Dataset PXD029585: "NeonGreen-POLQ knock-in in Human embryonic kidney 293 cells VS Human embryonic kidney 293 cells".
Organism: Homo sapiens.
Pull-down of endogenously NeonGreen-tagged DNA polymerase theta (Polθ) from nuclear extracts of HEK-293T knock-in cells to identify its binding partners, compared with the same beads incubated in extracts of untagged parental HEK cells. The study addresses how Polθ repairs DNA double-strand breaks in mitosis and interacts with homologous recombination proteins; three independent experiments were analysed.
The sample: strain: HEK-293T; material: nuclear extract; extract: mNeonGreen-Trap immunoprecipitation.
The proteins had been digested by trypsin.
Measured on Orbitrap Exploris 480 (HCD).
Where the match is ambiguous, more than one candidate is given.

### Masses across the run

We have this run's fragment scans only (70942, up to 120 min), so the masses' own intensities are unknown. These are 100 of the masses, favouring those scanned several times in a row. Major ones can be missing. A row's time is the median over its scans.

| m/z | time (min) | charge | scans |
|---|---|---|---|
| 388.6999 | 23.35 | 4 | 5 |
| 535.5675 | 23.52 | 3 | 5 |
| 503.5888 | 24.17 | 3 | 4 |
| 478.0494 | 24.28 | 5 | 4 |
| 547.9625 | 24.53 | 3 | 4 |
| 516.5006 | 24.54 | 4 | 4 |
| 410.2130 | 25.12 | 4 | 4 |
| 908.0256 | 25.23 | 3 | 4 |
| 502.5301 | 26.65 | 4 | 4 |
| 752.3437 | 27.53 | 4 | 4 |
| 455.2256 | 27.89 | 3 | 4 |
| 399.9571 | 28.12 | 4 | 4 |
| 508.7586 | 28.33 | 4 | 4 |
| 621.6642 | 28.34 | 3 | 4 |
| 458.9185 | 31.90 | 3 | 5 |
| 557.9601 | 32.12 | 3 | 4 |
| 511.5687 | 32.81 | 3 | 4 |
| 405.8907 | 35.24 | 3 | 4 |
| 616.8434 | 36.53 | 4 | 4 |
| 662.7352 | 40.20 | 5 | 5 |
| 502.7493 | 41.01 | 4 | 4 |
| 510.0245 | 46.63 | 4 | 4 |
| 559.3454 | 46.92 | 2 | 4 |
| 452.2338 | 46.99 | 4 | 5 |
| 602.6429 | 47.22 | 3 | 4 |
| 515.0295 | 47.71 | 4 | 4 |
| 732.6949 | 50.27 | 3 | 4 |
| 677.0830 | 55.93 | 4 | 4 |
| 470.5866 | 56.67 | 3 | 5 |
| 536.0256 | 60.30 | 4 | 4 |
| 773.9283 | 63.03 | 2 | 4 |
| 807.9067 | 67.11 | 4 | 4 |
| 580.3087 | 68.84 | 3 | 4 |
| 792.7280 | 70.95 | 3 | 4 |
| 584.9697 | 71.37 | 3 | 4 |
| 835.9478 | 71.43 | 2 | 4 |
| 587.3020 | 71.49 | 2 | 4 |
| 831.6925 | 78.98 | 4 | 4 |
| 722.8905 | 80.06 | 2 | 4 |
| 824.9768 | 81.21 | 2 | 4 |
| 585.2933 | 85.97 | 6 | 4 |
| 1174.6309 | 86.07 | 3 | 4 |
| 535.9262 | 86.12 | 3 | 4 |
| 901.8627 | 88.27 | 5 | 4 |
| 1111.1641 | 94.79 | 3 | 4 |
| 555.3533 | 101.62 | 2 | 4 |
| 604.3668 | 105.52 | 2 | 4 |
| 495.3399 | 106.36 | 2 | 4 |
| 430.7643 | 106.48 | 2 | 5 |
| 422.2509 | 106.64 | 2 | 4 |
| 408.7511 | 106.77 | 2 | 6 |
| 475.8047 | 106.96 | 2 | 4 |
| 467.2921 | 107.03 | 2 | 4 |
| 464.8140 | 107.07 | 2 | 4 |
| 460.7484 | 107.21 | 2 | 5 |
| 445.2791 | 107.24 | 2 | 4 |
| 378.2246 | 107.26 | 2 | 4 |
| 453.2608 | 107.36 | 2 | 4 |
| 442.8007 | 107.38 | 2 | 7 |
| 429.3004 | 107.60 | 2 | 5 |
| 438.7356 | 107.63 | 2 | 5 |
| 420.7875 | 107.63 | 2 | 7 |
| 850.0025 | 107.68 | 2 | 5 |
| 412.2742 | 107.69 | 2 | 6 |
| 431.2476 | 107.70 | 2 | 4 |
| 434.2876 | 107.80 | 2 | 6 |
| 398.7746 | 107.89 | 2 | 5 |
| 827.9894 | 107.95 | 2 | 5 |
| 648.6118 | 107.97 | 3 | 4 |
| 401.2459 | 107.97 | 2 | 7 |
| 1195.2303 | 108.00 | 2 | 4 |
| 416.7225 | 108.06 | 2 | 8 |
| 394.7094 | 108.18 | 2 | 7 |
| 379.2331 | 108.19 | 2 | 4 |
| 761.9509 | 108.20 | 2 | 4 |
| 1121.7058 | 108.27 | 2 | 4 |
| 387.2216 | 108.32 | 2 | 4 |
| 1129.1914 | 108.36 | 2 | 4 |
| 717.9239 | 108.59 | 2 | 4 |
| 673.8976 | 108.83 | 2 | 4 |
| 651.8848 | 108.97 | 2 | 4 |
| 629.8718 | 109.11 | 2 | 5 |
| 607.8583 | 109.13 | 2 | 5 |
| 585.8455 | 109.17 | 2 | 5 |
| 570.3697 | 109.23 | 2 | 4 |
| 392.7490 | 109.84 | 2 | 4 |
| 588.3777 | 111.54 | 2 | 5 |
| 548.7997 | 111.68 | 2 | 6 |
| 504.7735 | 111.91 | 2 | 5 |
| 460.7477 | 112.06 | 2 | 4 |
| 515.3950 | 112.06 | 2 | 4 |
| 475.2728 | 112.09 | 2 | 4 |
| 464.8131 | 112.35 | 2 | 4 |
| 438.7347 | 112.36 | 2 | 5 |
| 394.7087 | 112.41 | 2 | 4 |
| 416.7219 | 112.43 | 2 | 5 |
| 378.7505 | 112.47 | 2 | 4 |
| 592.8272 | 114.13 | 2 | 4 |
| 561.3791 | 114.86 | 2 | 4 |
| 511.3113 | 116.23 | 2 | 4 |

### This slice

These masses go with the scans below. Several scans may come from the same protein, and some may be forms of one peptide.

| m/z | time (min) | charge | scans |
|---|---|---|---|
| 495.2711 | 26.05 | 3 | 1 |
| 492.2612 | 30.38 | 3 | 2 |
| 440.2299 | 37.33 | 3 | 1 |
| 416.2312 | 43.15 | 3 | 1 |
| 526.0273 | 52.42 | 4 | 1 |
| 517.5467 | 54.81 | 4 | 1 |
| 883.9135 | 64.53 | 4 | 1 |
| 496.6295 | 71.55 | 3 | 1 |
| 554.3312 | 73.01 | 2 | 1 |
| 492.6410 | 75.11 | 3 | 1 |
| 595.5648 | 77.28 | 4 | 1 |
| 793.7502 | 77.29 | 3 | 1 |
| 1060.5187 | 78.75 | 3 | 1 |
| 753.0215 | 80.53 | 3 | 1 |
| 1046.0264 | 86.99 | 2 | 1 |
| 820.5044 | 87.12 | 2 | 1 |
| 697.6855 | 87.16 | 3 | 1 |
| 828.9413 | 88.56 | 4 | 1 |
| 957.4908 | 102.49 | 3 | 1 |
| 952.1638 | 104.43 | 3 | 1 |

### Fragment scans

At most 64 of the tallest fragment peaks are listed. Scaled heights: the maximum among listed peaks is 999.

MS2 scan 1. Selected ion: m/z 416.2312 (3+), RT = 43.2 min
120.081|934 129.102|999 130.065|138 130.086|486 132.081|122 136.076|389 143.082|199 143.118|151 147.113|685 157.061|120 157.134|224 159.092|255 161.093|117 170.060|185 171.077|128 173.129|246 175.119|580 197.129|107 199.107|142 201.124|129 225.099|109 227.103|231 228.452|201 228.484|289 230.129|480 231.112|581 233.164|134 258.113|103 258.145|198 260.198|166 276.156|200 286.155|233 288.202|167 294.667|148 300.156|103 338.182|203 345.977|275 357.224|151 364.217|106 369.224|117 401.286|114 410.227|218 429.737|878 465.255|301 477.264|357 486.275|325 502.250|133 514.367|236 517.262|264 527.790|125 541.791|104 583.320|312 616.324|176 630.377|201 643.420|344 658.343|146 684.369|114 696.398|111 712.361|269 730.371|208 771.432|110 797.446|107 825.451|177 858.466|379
Candidates, best first:
#1 QFLSLRPEEK (confidence 99%)
From: ATP-dependent DNA helicase Q4 (RECQL4, O94761)
Peak assignments: y1 = 147.113, y2 = 276.156, y4 = 502.250, y5 = 658.343, y6 = 771.432, y7 = 858.466, y7(2+) = 429.737, b8(2+) = 486.275, y1-18 = 129.102, y1-17 = 130.086, y2-18 = 258.145, b6-18(2+) = 364.217, b7-17 = 825.451, b8-18(2+) = 477.264, b9-18(2+) = 541.791, precursor-18(3+) = 410.227, int SLR = 357.224, F immonium = 120.081

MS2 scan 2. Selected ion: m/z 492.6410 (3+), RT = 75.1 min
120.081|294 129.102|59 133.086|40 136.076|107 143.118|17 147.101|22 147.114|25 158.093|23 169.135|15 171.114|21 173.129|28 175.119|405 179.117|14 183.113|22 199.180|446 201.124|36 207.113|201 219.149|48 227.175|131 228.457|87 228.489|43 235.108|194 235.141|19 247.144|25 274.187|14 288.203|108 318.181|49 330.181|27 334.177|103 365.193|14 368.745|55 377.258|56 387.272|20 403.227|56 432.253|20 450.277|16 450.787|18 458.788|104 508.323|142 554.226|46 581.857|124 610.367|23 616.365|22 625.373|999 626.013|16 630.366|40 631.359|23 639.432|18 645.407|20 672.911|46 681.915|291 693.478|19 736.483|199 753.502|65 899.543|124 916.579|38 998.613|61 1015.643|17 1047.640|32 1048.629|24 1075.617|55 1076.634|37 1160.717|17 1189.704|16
Candidates, best first:
#1 ILSFVYPIRLVR (confidence 99%)
From: Long-chain fatty acid transport protein 4 (SLC27A4, Q6P1M0)
Peak assignments: y1 = 175.119, y2 = 274.187, y3 = 387.272, y6 = 753.502, y6(2+) = 377.258, y7 = 916.579, y7(2+) = 458.788, y8 = 1015.643, y8(2+) = 508.323, y9(2+) = 581.857, y10(2+) = 625.373, y11(2+) = 681.915, b2 = 227.175, y1-17 = 158.093, y5-17 = 639.432, y6-17 = 736.483, y6-17(2+) = 368.745, y7-17 = 899.543, y7-17(2+) = 450.277, y8-17 = 998.613, y10-18(2+) = 616.365, y11-18(2+) = 672.911, a2 = 199.180, int LS-28 = 173.129, int LS-18 = 183.113, int LS = 201.124, int SF-28 = 207.113, int FV-28 = 219.149, int SF = 235.108, int FV = 247.144, int SFV = 334.177, F immonium = 120.081, Y immonium = 136.076

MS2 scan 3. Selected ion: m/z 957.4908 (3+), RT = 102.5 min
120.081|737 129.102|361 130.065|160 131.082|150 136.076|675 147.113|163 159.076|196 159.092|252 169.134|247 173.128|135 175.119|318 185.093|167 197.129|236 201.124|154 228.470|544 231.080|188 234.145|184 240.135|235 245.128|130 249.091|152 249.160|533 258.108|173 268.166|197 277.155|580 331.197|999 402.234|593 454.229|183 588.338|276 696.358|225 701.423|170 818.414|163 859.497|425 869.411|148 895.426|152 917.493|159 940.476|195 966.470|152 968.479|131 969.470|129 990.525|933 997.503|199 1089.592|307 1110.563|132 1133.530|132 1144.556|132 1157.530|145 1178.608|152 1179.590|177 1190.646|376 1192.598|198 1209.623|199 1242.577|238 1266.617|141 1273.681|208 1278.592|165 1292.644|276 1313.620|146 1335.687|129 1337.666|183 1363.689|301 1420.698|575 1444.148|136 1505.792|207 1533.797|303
Candidates, best first:
#1 IYFPIRDSWNAGIM[+15.9949]TVMSALSVAPSK (confidence 99%)
From: MICOS complex subunit MIC13 (MICOS13, Q5XKP0)
Peak assignments: y1 = 147.113, y2 = 234.145, y3 = 331.197, y4 = 402.234, y6 = 588.338, y7 = 701.423, y9 = 859.497, y10 = 990.525, y11 = 1089.592, y12 = 1190.646, y13 = 1337.666, b2 = 277.155, b9 = 1178.608, b10 = 1292.644, b11 = 1363.689, b12 = 1420.698, b13 = 1533.797, y1-18 = 129.102, y13-64 = 1273.681, y21-17(2+) = 1110.563, b17-18(2+) = 997.503, a2 = 249.160, a11 = 1335.687, a13 = 1505.792, int SA-28 = 131.082, int SA = 159.076, int TV-28 = 173.128, int PS = 185.093, int TV = 201.124, int M[+15.9949]T-18 = 231.080, int FP = 245.128, int M[+15.9949]T = 249.091, int VAP = 268.166, F immonium = 120.081, Y immonium = 136.076, W immonium = 159.092

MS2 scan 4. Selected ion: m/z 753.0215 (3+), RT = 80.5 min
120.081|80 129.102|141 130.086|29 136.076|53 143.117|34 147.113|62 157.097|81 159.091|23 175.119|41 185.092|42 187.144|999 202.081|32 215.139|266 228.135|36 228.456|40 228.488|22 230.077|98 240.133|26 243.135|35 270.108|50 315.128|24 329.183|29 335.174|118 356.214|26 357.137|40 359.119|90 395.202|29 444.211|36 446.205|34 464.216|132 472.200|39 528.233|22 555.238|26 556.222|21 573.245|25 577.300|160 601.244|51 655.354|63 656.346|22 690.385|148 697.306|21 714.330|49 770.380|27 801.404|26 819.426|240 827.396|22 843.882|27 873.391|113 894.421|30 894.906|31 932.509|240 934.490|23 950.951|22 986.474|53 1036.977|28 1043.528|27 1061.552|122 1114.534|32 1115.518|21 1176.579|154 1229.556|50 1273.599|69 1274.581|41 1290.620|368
Candidates, best first:
#1 SPGDLTAEEKDQICDFLYGR (confidence 99%)
From: ATP-dependent DNA helicase Q4 (RECQL4, O94761)
Peak assignments: y1 = 175.119, y3 = 395.202, y5 = 655.354, y6 = 770.380, y7 = 873.391, y8 = 986.474, y9 = 1114.534, y10 = 1229.556, y14(2+) = 843.882, y15(2+) = 894.421, y16(2+) = 950.951, y18(2+) = 1036.977, b2 = 185.092, b4 = 357.137, a2 = 157.097, F immonium = 120.081, Y immonium = 136.076
Probable co-eluting peptide: TLNDELEIIEGMK/2 at m/z 752.88, with y1 = 147.113, b2 = 215.139, b3 = 329.183, y3 = 335.174, y4 = 464.216, b5 = 573.245, y5 = 577.300, y6 = 690.385, y7 = 819.426, y8 = 932.509, y9 = 1061.552, y10 = 1176.579, y11 = 1290.620

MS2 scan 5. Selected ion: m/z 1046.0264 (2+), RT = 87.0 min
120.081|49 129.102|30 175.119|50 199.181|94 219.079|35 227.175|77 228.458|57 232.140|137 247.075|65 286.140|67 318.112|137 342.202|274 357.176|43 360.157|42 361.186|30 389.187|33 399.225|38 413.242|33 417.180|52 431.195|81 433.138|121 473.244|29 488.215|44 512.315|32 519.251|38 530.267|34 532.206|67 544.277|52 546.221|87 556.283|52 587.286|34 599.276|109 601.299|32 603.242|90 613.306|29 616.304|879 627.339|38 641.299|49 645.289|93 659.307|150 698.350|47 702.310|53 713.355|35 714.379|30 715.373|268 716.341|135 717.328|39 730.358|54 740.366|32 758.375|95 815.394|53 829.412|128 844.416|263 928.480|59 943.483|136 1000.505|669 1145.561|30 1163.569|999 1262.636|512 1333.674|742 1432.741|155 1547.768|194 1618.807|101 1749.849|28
Candidates, best first:
#1 LLDMADVAVYGVEVPGTEGR (confidence 99%)
From: Long-chain fatty acid transport protein 4 (SLC27A4, Q6P1M0)
Peak assignments: y1 = 175.119, y2 = 232.140, y3 = 361.186, y5 = 519.251, y6 = 616.304, y7 = 715.373, y8 = 844.416, y9 = 943.483, y10 = 1000.505, y11 = 1163.569, y12 = 1262.636, y13 = 1333.674, y14 = 1432.741, y15 = 1547.768, y16 = 1618.807, y17 = 1749.849, b2 = 227.175, b3 = 342.202, b4 = 473.244, b5 = 544.277, b6 = 659.307, b7 = 758.375, b8 = 829.412, b9 = 928.480, y6-17 = 599.276, y7-17 = 698.350, y11-18 = 1145.561, b6-18 = 641.299, b7-18 = 740.366, a2 = 199.181, int DM-28 = 219.079, int DM = 247.075, int ADV = 286.140, int DMA = 318.112, int ADVA = 357.176, int LDM = 360.157, int MADV = 417.180, int LDMA = 431.195, int DMAD = 433.138

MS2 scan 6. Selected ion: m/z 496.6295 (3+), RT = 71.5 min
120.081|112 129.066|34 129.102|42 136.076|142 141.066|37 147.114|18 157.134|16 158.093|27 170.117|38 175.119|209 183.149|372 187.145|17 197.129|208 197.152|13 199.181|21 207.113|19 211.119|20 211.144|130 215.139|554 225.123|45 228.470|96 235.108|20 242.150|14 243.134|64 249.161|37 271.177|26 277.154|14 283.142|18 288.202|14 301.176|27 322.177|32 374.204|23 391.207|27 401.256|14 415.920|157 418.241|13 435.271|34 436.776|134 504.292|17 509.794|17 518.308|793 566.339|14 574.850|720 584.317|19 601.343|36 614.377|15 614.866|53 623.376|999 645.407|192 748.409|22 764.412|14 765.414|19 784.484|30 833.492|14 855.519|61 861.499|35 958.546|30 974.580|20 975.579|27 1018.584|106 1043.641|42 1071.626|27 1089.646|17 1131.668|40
Candidates, best first:
#1 ELPLYARPIFLR (confidence 99%)
From: Long-chain fatty acid transport protein 4 (SLC27A4, Q6P1M0)
Peak assignments: y1 = 175.119, y2 = 288.202, y3 = 435.271, y5 = 645.407, y6(2+) = 401.256, y7(2+) = 436.776, y8(2+) = 518.308, y9(2+) = 574.850, y10(2+) = 623.376, y10(3+) = 415.920, b2 = 243.134, y1-17 = 158.093, y2-17 = 271.177, y3-17 = 418.241, y6-17 = 784.484, y7-17 = 855.519, y8-17 = 1018.584, y8-17(2+) = 509.794, y9-17 = 1131.668, y9-17(2+) = 566.339, y10-17(2+) = 614.866, b2-18 = 225.123, b3-18 = 322.177, a2 = 215.139, int LP-28 = 183.149, int YA-28 = 207.113, int LP = 211.144, int YA = 235.108, int LY-28 = 249.161, int LY = 277.154, int YAR = 391.207, int LYAR = 504.292, int PLYAR = 601.343, F immonium = 120.081, Y immonium = 136.076

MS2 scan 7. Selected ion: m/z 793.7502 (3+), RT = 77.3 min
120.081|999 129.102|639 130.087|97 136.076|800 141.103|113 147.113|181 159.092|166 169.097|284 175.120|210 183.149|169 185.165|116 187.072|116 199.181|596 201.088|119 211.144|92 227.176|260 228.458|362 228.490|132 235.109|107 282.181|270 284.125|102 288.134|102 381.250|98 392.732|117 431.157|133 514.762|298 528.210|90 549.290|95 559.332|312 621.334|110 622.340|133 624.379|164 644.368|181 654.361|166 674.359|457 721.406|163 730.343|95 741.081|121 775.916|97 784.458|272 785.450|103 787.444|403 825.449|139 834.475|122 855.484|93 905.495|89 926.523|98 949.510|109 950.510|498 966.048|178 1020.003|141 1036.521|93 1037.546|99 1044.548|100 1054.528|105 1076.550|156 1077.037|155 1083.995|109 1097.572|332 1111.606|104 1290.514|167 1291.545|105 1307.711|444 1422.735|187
Candidates, best first:
#1 EGFDPAIVKDPLFYLDAQKGR (confidence 99%)
From: Long-chain fatty acid transport protein 4 (SLC27A4, Q6P1M0)
Peak assignments: y1 = 175.120, y5 = 559.332, y6 = 674.359, y7 = 787.444, y8 = 950.510, y9 = 1097.572, y9(2+) = 549.290, y11 = 1307.711, y11(2+) = 654.361, y12 = 1422.735, y13(2+) = 775.916, y14(2+) = 825.449, y17(2+) = 966.048, b2 = 187.072, b7 = 730.343, b4-18 = 431.157, b5-18 = 528.210, b10-18 = 1054.528, int PA-28 = 141.103, int PA = 169.097, int PL-28 = 183.149, int PL = 211.144, int PAI = 282.181, int DPA = 284.125, int PAIV = 381.250, F immonium = 120.081, Y immonium = 136.076

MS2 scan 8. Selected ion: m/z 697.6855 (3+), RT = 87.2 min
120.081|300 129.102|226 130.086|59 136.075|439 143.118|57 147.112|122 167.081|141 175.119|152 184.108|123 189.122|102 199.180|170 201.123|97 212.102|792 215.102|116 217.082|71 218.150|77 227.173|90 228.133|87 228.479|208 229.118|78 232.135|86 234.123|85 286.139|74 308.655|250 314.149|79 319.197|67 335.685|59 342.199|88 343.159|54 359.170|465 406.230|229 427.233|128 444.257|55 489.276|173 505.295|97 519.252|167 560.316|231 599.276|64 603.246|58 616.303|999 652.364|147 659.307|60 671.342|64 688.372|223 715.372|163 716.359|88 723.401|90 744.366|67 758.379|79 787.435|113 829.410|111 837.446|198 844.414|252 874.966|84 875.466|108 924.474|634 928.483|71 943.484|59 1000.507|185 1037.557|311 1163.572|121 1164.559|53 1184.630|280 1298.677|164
Same neutral mass as scan 5, at another charge and at about the same time. Shared peaks include that scan's y1, y5, y6, y7, y8, y9, y10 and y11.
Candidates, best first:
#1 LLDMADVAVYGVEVPGTEGR (confidence 99%)
From: Long-chain fatty acid transport protein 4 (SLC27A4, Q6P1M0)
Peak assignments: y1 = 175.119, y5 = 519.252, y6 = 616.303, y6(2+) = 308.655, y7 = 715.372, y8 = 844.414, y9 = 943.484, y10 = 1000.507, y11 = 1163.572, b2 = 227.173, b3 = 342.199, b6 = 659.307, b7 = 758.379, b8 = 829.410, b9 = 928.483, y6-17 = 599.276, a2 = 199.180, int ADV = 286.139, Y immonium = 136.075

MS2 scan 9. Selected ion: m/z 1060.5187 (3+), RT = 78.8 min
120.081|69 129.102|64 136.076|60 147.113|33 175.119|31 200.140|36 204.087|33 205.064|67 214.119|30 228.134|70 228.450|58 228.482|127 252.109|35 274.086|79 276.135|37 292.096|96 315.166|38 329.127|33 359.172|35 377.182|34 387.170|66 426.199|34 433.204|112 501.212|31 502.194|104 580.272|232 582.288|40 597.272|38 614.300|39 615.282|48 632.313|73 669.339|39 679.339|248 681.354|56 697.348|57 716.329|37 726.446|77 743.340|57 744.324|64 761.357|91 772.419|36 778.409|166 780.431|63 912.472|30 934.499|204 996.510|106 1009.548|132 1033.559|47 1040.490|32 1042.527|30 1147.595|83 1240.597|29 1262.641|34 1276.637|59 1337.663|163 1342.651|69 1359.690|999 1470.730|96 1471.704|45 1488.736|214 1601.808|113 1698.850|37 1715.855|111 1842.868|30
Candidates, best first:
#1 VNEDTMELIRGPDGVCIPCQPGEPGQLVGR (confidence 60%)
From: Long-chain fatty acid transport protein 4 (SLC27A4, Q6P1M0), if the peptide is right
Peak assignments: y1 = 175.119, y9 = 912.472, y10 = 1009.548, y12 = 1240.597, y13 = 1337.663, y13(2+) = 669.339, b2 = 214.119, b17 = 1842.868, a3 = 315.166
Probable co-eluting peptide: GM[+15.9949]SLNLEPDNVGVVVFGNDK/2 at m/z 1060.52, with y1 = 147.113, b2 = 205.064, b3 = 292.096, y4 = 433.204, y5 = 580.272, y6 = 679.339, y7 = 778.409, y9 = 934.499, y12 = 1262.641, y13 = 1359.690, y14 = 1488.736, y15 = 1601.808, y16 = 1715.855

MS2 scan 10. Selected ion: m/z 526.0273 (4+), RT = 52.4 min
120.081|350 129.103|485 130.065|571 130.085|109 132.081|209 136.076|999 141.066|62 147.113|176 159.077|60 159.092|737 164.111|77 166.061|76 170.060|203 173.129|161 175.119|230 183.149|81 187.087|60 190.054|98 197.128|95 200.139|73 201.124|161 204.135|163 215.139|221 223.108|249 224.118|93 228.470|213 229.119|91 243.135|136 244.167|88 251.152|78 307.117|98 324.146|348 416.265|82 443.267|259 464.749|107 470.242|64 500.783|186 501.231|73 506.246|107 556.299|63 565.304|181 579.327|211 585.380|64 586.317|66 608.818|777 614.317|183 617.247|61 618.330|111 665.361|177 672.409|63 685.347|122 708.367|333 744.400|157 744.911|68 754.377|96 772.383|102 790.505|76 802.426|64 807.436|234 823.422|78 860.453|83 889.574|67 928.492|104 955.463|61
Candidates, best first:
#1 KADEGLASLSEDGRSPISIR (confidence 99%)
From: Gamma-secretase subunit APH-1A (APH1A, Q96BI3)
Peak assignments: y1 = 175.119, y5 = 585.380, y6 = 672.409, y8(2+) = 443.267, y9(2+) = 500.783, y10(2+) = 565.304, y11(2+) = 608.818, y12(2+) = 665.361, y14(2+) = 744.400, b2 = 200.139, b5 = 501.231, b6 = 614.317, b7 = 685.347, b8 = 772.383, b15(3+) = 506.246, y10-18(2+) = 556.299, b8-18 = 754.377, b10-17 = 955.463, a6 = 586.317

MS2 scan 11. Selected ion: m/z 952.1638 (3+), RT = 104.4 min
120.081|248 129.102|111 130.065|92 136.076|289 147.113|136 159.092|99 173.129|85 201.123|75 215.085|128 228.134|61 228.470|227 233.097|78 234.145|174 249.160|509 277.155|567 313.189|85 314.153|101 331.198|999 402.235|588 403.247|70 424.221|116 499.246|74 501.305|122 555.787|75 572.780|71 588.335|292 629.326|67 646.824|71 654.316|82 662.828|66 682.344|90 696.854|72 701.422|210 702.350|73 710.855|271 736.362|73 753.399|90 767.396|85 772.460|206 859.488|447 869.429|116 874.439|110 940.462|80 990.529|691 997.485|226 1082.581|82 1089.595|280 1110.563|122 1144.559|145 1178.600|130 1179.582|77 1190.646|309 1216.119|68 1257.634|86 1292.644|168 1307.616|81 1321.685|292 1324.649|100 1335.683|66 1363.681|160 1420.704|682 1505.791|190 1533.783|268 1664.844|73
Compared with scan 3, the neutral mass is about 15.98 Da lighter. The peaks in common include that scan's y3, y4, y6, y7, y9, y10, y11 and y12. Moved by the same mass: scan 3's y13 to 1321.685.
Candidates, best first:
#1 IYFPIRDSWNAGIMTVMSALSVAPSK (confidence 99%)
From: MICOS complex subunit MIC13 (MICOS13, Q5XKP0)
Peak assignments: y1 = 147.113, y2 = 234.145, y3 = 331.198, y4 = 402.235, y5 = 501.305, y6 = 588.335, y7 = 701.422, y8 = 772.460, y9 = 859.488, y10 = 990.529, y11 = 1089.595, y12 = 1190.646, y13 = 1321.685, y23(2+) = 1216.119, b2 = 277.155, b3 = 424.221, b9 = 1178.600, b10 = 1292.644, b10(2+) = 646.824, b11 = 1363.681, b11(2+) = 682.344, b12 = 1420.704, b12(2+) = 710.855, b13 = 1533.783, b13(2+) = 767.396, y1-18 = 129.102, y3-18 = 313.189, b15-18(2+) = 874.439, a2 = 249.160, a11 = 1335.683, a13 = 1505.791, int TV-28 = 173.129, int TV = 201.123, int MT-18 = 215.085, int MT = 233.097, F immonium = 120.081, Y immonium = 136.076, W immonium = 159.092

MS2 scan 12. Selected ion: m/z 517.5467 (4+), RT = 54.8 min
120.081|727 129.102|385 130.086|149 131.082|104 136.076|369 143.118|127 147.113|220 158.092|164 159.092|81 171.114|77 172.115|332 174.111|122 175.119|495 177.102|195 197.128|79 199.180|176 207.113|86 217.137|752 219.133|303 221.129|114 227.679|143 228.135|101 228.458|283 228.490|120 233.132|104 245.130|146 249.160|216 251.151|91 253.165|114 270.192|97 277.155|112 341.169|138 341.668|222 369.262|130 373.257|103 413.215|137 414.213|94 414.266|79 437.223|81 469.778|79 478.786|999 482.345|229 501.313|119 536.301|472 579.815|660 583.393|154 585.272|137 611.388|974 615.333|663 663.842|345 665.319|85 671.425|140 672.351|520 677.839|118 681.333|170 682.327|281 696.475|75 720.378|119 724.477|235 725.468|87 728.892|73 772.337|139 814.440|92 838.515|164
Candidates, best first:
#1 LRVLELNASDERGIQVVR (confidence 99%)
From: Replication factor C subunit 4 (RFC4, P35249)
Peak assignments: y1 = 175.119, y3 = 373.257, y4 = 501.313, y6 = 671.425, y7(2+) = 414.266, y8(2+) = 478.786, y9(2+) = 536.301, y10(2+) = 579.815, y11(2+) = 615.333, y12(2+) = 672.351, y13(2+) = 728.892, b2 = 270.192, b3 = 369.262, b4 = 482.345, b5 = 611.388, b6 = 724.477, b7 = 838.515, y1-17 = 158.092, y8-18(2+) = 469.778, y12-17(2+) = 663.842, y13-17(2+) = 720.378, b2-17 = 253.165, a5 = 583.393, a6 = 696.475, int GI-28 = 143.118, int GI = 171.114, int LN = 228.135

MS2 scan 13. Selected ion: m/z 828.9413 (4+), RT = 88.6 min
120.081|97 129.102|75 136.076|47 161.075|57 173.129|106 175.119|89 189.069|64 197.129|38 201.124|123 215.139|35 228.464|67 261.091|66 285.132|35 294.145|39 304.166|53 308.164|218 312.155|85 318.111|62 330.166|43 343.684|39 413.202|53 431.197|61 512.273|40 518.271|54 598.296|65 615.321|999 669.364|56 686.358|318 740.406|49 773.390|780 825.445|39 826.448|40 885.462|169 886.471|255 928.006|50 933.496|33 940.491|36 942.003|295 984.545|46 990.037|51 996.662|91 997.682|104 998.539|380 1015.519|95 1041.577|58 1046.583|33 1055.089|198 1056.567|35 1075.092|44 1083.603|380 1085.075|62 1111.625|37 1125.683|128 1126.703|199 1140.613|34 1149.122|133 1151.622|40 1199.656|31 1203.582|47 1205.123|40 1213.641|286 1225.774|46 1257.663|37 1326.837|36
Candidates, best first: no reliable match

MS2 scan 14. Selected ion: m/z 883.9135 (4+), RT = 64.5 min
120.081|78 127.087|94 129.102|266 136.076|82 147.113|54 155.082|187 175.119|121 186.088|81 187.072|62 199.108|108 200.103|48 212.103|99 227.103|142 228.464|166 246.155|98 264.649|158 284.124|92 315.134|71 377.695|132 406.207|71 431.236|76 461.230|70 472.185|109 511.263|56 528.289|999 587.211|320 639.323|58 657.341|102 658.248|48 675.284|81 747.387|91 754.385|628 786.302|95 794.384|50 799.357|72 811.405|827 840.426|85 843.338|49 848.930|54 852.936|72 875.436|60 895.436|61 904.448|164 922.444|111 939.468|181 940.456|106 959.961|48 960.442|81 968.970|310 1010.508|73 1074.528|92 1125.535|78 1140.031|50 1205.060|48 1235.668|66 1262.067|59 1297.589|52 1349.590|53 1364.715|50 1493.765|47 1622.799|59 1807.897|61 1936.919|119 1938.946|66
Candidates, best first:
#1 LKDLLGRYFEEEEGQEPGGMEDAQGPEPGQAR (confidence 95%)
From: ATP-dependent DNA helicase Q4 (RECQL4, O94761)
Peak assignments: y1 = 175.119, y2 = 246.155, y4 = 431.236, y5 = 528.289, y5(2+) = 264.649, y6 = 657.341, y7 = 754.385, y7(2+) = 377.695, y8 = 811.405, y8(2+) = 406.207, y9 = 939.468, y10 = 1010.508, y11 = 1125.535, b10 = 1235.668, b11 = 1364.715, b12 = 1493.765, b12(2+) = 747.387, b13 = 1622.799, b14(2+) = 840.426, b15 = 1807.897, b15(2+) = 904.448, b16 = 1936.919, b16(2+) = 968.970, b19(2+) = 1074.528, b20(2+) = 1140.031, b22(2+) = 1262.067, b23(2+) = 1297.589, y5-17 = 511.263, y6-18 = 639.323, y8-17 = 794.384, y9-17 = 922.444, y9-18(2+) = 461.230, b15-18(2+) = 895.436, b16-18(2+) = 959.961, b16-17(2+) = 960.442, int PG-28 = 127.087, int PG = 155.082, int GQ = 186.088, int EG = 187.072, int EP-28 = 199.108, int AQ = 200.103, int PGG = 212.103, int EP = 227.103, int EPG = 284.124, int PGGME = 472.185, int PGGMED = 587.211, F immonium = 120.081, Y immonium = 136.076

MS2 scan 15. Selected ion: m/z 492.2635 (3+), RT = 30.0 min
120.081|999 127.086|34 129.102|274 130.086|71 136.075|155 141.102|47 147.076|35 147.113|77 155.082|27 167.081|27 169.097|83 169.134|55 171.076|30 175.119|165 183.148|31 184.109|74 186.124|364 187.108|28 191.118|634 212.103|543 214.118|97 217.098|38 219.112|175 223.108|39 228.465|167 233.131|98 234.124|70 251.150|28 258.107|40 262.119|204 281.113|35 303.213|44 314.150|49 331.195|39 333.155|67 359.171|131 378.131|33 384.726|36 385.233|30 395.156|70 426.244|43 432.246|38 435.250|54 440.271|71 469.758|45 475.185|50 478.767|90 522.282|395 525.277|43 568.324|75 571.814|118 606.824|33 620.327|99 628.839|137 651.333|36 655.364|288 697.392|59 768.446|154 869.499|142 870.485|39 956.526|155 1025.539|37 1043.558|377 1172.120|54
Candidates, best first:
#1 AFNVSSTLSQHKR (confidence 99%)
From: Zinc finger protein 724 (ZNF724, A8MTY0)
Peak assignments: y1 = 175.119, y2 = 303.213, y3 = 440.271, y4 = 568.324, y5 = 655.364, y6 = 768.446, y6(2+) = 384.726, y7 = 869.499, y7(2+) = 435.250, y8 = 956.526, y8(2+) = 478.767, y9 = 1043.558, y9(2+) = 522.282, y10(2+) = 571.814, y11(2+) = 628.839, b2 = 219.112, b3 = 333.155, y7-18(2+) = 426.244, y8-18(2+) = 469.758, y9-18 = 1025.539, y11-17(2+) = 620.327, a2 = 191.118, int VS-18 = 169.097, int NV-28 = 186.124, int VS = 187.108, int NV = 214.118, int FN-28 = 234.124, int FN = 262.119, F immonium = 120.081

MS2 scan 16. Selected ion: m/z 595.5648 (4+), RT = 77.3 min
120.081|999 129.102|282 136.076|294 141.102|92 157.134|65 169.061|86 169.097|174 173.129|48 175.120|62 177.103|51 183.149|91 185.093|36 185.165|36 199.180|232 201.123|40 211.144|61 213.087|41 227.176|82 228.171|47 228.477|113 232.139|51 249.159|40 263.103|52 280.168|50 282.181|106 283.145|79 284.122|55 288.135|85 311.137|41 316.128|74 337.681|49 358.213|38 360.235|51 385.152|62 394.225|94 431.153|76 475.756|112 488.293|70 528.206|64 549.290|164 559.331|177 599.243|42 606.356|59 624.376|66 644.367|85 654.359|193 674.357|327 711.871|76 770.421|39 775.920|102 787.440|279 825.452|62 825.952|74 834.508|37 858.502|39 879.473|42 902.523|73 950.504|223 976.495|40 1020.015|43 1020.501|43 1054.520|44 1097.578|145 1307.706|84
Same neutral mass as scan 7, in a different charge state and at about the same time. The peaks in common include that scan's y7, y8, y9, y9(2+), y11, y11(2+), y13(2+) and y14(2+).
Candidates, best first:
#1 EGFDPAIVKDPLFYLDAQKGR (confidence 99%)
From: Long-chain fatty acid transport protein 4 (SLC27A4, Q6P1M0)
Peak assignments: y1 = 175.120, y2 = 232.139, y3 = 360.235, y4 = 488.293, y5 = 559.331, y5(2+) = 280.168, y6 = 674.357, y6(2+) = 337.681, y7 = 787.440, y7(2+) = 394.225, y8 = 950.504, y8(2+) = 475.756, y9 = 1097.578, y9(2+) = 549.290, y11 = 1307.706, y11(2+) = 654.359, y12(2+) = 711.871, y13(2+) = 775.920, y14(2+) = 825.452, y17(3+) = 644.367, y7-17 = 770.421, b2-18 = 169.061, b3-18 = 316.128, b4-18 = 431.153, b5-18 = 528.206, b6-18 = 599.243, b10-18 = 1054.520, int PA-28 = 141.102, int PA = 169.097, int PL-28 = 183.149, int DP-28 = 185.093, int PL = 211.144, int DP = 213.087, int VK = 228.171, int FD = 263.103, int PAI = 282.181, int FY-28 = 283.145, int DPA = 284.122, int FY = 311.137, int PLF = 358.213, F immonium = 120.081, Y immonium = 136.076, y14(2+) 13C = 825.952

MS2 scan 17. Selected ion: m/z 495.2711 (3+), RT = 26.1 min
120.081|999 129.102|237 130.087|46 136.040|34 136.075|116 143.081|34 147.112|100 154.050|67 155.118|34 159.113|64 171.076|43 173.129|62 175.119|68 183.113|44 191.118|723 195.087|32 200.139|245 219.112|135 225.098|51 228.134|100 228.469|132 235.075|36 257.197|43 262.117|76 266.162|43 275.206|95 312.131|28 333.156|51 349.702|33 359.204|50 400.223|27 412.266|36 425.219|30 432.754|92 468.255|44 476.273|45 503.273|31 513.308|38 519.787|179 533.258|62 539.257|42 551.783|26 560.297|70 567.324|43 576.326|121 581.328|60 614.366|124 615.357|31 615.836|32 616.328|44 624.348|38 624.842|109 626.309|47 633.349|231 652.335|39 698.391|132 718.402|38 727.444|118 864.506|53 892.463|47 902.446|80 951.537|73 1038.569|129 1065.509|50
Candidates, best first:
#1 AFNLSSHLTTHKK (confidence 99%)
From: Zinc finger protein 724 (ZNF724, A8MTY0)
Peak assignments: y1 = 147.112, y2 = 275.206, y3 = 412.266, y4 = 513.308, y5 = 614.366, y6 = 727.444, y7 = 864.506, y7(2+) = 432.754, y8 = 951.537, y8(2+) = 476.273, y9 = 1038.569, y9(2+) = 519.787, y10(2+) = 576.326, y11(2+) = 633.349, b2 = 219.112, b3 = 333.156, y1-18 = 129.102, y1-17 = 130.087, y2-18 = 257.197, y10-18(2+) = 567.324, y11-18(2+) = 624.348, y11-17(2+) = 624.842, a2 = 191.118, int NL-28 = 200.139, int SH = 225.098, int NL = 228.134, int FN = 262.117, int HK = 266.162, int SSH = 312.131, int TTHK = 468.255, F immonium = 120.081
Probable co-eluting peptide: SM[+15.9949]SVYCTPNKPSR/3 at m/z 495.90, with y1 = 175.119, b2 = 235.075, y3 = 359.204, y6 = 698.391, y8 = 902.446, y9 = 1065.509

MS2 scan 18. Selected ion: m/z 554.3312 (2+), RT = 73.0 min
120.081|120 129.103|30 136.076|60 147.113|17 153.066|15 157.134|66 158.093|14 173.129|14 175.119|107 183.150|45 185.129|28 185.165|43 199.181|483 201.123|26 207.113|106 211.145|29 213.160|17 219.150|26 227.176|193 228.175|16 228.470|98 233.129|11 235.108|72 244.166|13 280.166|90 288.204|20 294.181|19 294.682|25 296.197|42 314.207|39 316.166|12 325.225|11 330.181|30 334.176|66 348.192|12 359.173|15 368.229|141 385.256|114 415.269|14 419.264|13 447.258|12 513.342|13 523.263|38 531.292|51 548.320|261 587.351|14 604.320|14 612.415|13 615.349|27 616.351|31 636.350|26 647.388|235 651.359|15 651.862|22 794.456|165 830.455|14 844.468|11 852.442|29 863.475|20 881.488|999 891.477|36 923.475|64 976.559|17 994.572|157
Relative to scan 2, this peptide measures about 368.25 Da lighter. Recurring here: scan 2's b2 and y1. Shifted by that mass: scan 2's y6 to 385.256 (y3 here), y7 to 548.320 (y4 here), y8 to 647.388 (y5 here).
Candidates, best first:
#1 ILSFVYPIR (confidence 99%)
From: Long-chain fatty acid transport protein 4 (SLC27A4, Q6P1M0)
Peak assignments: y1 = 175.119, y2 = 288.204, y3 = 385.256, y4 = 548.320, y5 = 647.388, y6 = 794.456, y7 = 881.488, y8 = 994.572, b2 = 227.176, b3 = 314.207, y1-17 = 158.093, y3-17 = 368.229, y4-17 = 531.292, y7-18 = 863.475, y8-18 = 976.559, b3-18 = 296.197, a2 = 199.181, int LS-28 = 173.129, int PI-28 = 183.150, int LS = 201.123, int SF-28 = 207.113, int PI = 211.145, int SF = 235.108, int SFV-18 = 316.166, int LSF-18 = 330.181, int SFV = 334.176, int LSF = 348.192, int LSFV = 447.258, F immonium = 120.081, Y immonium = 136.076
Probable co-eluting peptide: AIACLLFGGSR/2 at m/z 554.31, with b2 = 185.129, b4 = 359.173, y5 = 523.263, y6 = 636.350, y8 = 852.442, y9 = 923.475

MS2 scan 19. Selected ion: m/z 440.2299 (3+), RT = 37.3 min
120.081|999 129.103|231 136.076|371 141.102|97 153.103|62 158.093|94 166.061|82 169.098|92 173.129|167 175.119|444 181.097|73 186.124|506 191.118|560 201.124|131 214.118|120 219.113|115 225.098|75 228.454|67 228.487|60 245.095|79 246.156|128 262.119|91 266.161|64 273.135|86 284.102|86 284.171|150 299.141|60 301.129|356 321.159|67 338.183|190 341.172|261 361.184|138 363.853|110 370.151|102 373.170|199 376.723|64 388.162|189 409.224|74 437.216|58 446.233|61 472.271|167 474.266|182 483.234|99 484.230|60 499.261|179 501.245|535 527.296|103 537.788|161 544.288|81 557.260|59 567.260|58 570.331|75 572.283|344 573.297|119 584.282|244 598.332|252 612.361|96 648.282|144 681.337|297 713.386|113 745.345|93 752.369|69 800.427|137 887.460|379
Relative to scan 15, the neutral mass is about 156.10 Da lighter. Shared peaks include scan 15's b2. Shifted by that mass: that scan's y3 to 284.171 (y2 here), y5 to 499.261 (y4 here), y7 to 713.386 (y6 here), y8 to 800.427 (y7 here), y9 to 887.460 (y8 here).
Candidates, best first:
#1 AFNVSSTLSQHK (confidence 99%)
From: Zinc finger protein 724 (ZNF724, A8MTY0)
Peak assignments: y2 = 284.171, y4 = 499.261, y6 = 713.386, y7 = 800.427, y8 = 887.460, b2 = 219.113, y1-18 = 129.103, y2-18 = 266.161, b5-18 = 501.245, a2 = 191.118, int FNV = 361.184, F immonium = 120.081

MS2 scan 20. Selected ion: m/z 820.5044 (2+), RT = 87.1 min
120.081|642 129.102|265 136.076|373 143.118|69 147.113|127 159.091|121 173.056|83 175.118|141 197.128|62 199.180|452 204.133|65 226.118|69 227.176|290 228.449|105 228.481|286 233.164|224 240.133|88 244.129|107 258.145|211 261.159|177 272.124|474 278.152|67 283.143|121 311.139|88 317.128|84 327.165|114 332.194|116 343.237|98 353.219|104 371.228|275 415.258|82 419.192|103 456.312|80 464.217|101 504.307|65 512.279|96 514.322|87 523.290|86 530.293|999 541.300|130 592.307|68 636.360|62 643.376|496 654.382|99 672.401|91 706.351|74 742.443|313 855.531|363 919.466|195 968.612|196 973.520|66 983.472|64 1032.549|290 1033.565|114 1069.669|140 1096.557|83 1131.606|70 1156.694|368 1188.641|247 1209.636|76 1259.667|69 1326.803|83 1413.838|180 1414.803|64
Candidates, best first:
#1 ILSGISTLLVLPTGAGK (confidence 99%)
From: ATP-dependent DNA helicase Q4 (RECQL4, O94761)
Peak assignments: y1 = 147.113, y2 = 204.133, y4 = 332.194, y6 = 530.293, y7 = 643.376, y8 = 742.443, y9 = 855.531, y10 = 968.612, y11 = 1069.669, y12 = 1156.694, y14 = 1326.803, y15 = 1413.838, b2 = 227.176, b4 = 371.228, b7 = 672.401, y1-18 = 129.102, y3-17 = 258.145, y6-18 = 512.279, b4-18 = 353.219, b7-18 = 654.382, a2 = 199.180, a4 = 343.237, int PTGA = 327.165, int ISTL = 415.258
Probable co-eluting peptide: DGVFLYFEDNAGVIVNNKGEMK/3 at m/z 820.40, with b2 = 173.056, b3 = 272.124, y2 = 278.152, b4 = 419.192, y4 = 464.217, y6 = 706.351, y8 = 919.466, y9 = 1032.549, y11 = 1188.641

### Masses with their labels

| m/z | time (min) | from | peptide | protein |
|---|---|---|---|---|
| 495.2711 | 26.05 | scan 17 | AFNLSSHLTTHKK | ZNF724 |
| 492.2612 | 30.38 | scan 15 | AFNVSSTLSQHKR | ZNF724 |
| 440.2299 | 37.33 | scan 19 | AFNVSSTLSQHK | ZNF724 |
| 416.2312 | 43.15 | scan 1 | QFLSLRPEEK | RECQL4 |
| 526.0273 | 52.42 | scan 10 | KADEGLASLSEDGRSPISIR | APH1A |
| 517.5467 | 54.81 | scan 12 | LRVLELNASDERGIQVVR | RFC4 |
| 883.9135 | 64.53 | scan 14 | LKDLLGRYFEEEEGQEPGGMEDAQGPEPGQAR | RECQL4 |
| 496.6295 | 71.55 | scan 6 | ELPLYARPIFLR | SLC27A4 |
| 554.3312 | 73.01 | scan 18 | ILSFVYPIR | SLC27A4 |
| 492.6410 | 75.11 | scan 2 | ILSFVYPIRLVR | SLC27A4 |
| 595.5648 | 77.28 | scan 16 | EGFDPAIVKDPLFYLDAQKGR | SLC27A4 |
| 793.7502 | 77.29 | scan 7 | EGFDPAIVKDPLFYLDAQKGR | SLC27A4 |
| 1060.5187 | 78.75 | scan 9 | VNEDTMELIRGPDGVCIPCQPGEPGQLVGR (uncertain) | SLC27A4, if the peptide is right |
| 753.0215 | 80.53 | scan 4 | SPGDLTAEEKDQICDFLYGR | RECQL4 |
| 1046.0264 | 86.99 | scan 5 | LLDMADVAVYGVEVPGTEGR | SLC27A4 |
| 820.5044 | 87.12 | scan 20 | ILSGISTLLVLPTGAGK | RECQL4 |
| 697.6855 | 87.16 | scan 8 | LLDMADVAVYGVEVPGTEGR | SLC27A4 |
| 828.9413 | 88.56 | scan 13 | unlabelled | - |
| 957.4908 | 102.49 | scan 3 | IYFPIRDSWNAGIM[+15.9949]TVMSALSVAPSK | MICOS13 |
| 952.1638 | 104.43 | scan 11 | IYFPIRDSWNAGIMTVMSALSVAPSK | MICOS13 |

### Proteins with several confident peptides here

- Scans 1, 4, 14 and 20: 4 peptides of ATP-dependent DNA helicase Q4 (RECQL4, O94761). These scans cover residues 492-508, 1039-1058, 1100-1131 and 1145-1154 of its 1208 residues.
- Scans 2, 5, 6, 7, 8, 16 and 18: 5 peptides of Long-chain fatty acid transport protein 4 (SLC27A4, Q6P1M0). These scans cover residues 409-420, 528-547, 572-583 and 604-624 of its 643 residues. Scan 9 may belong here too.
- Scans 15, 17 and 19: 3 peptides of Zinc finger protein 724 (ZNF724, A8MTY0). These scans cover residues 206-218 and 486-498 of its 619 residues.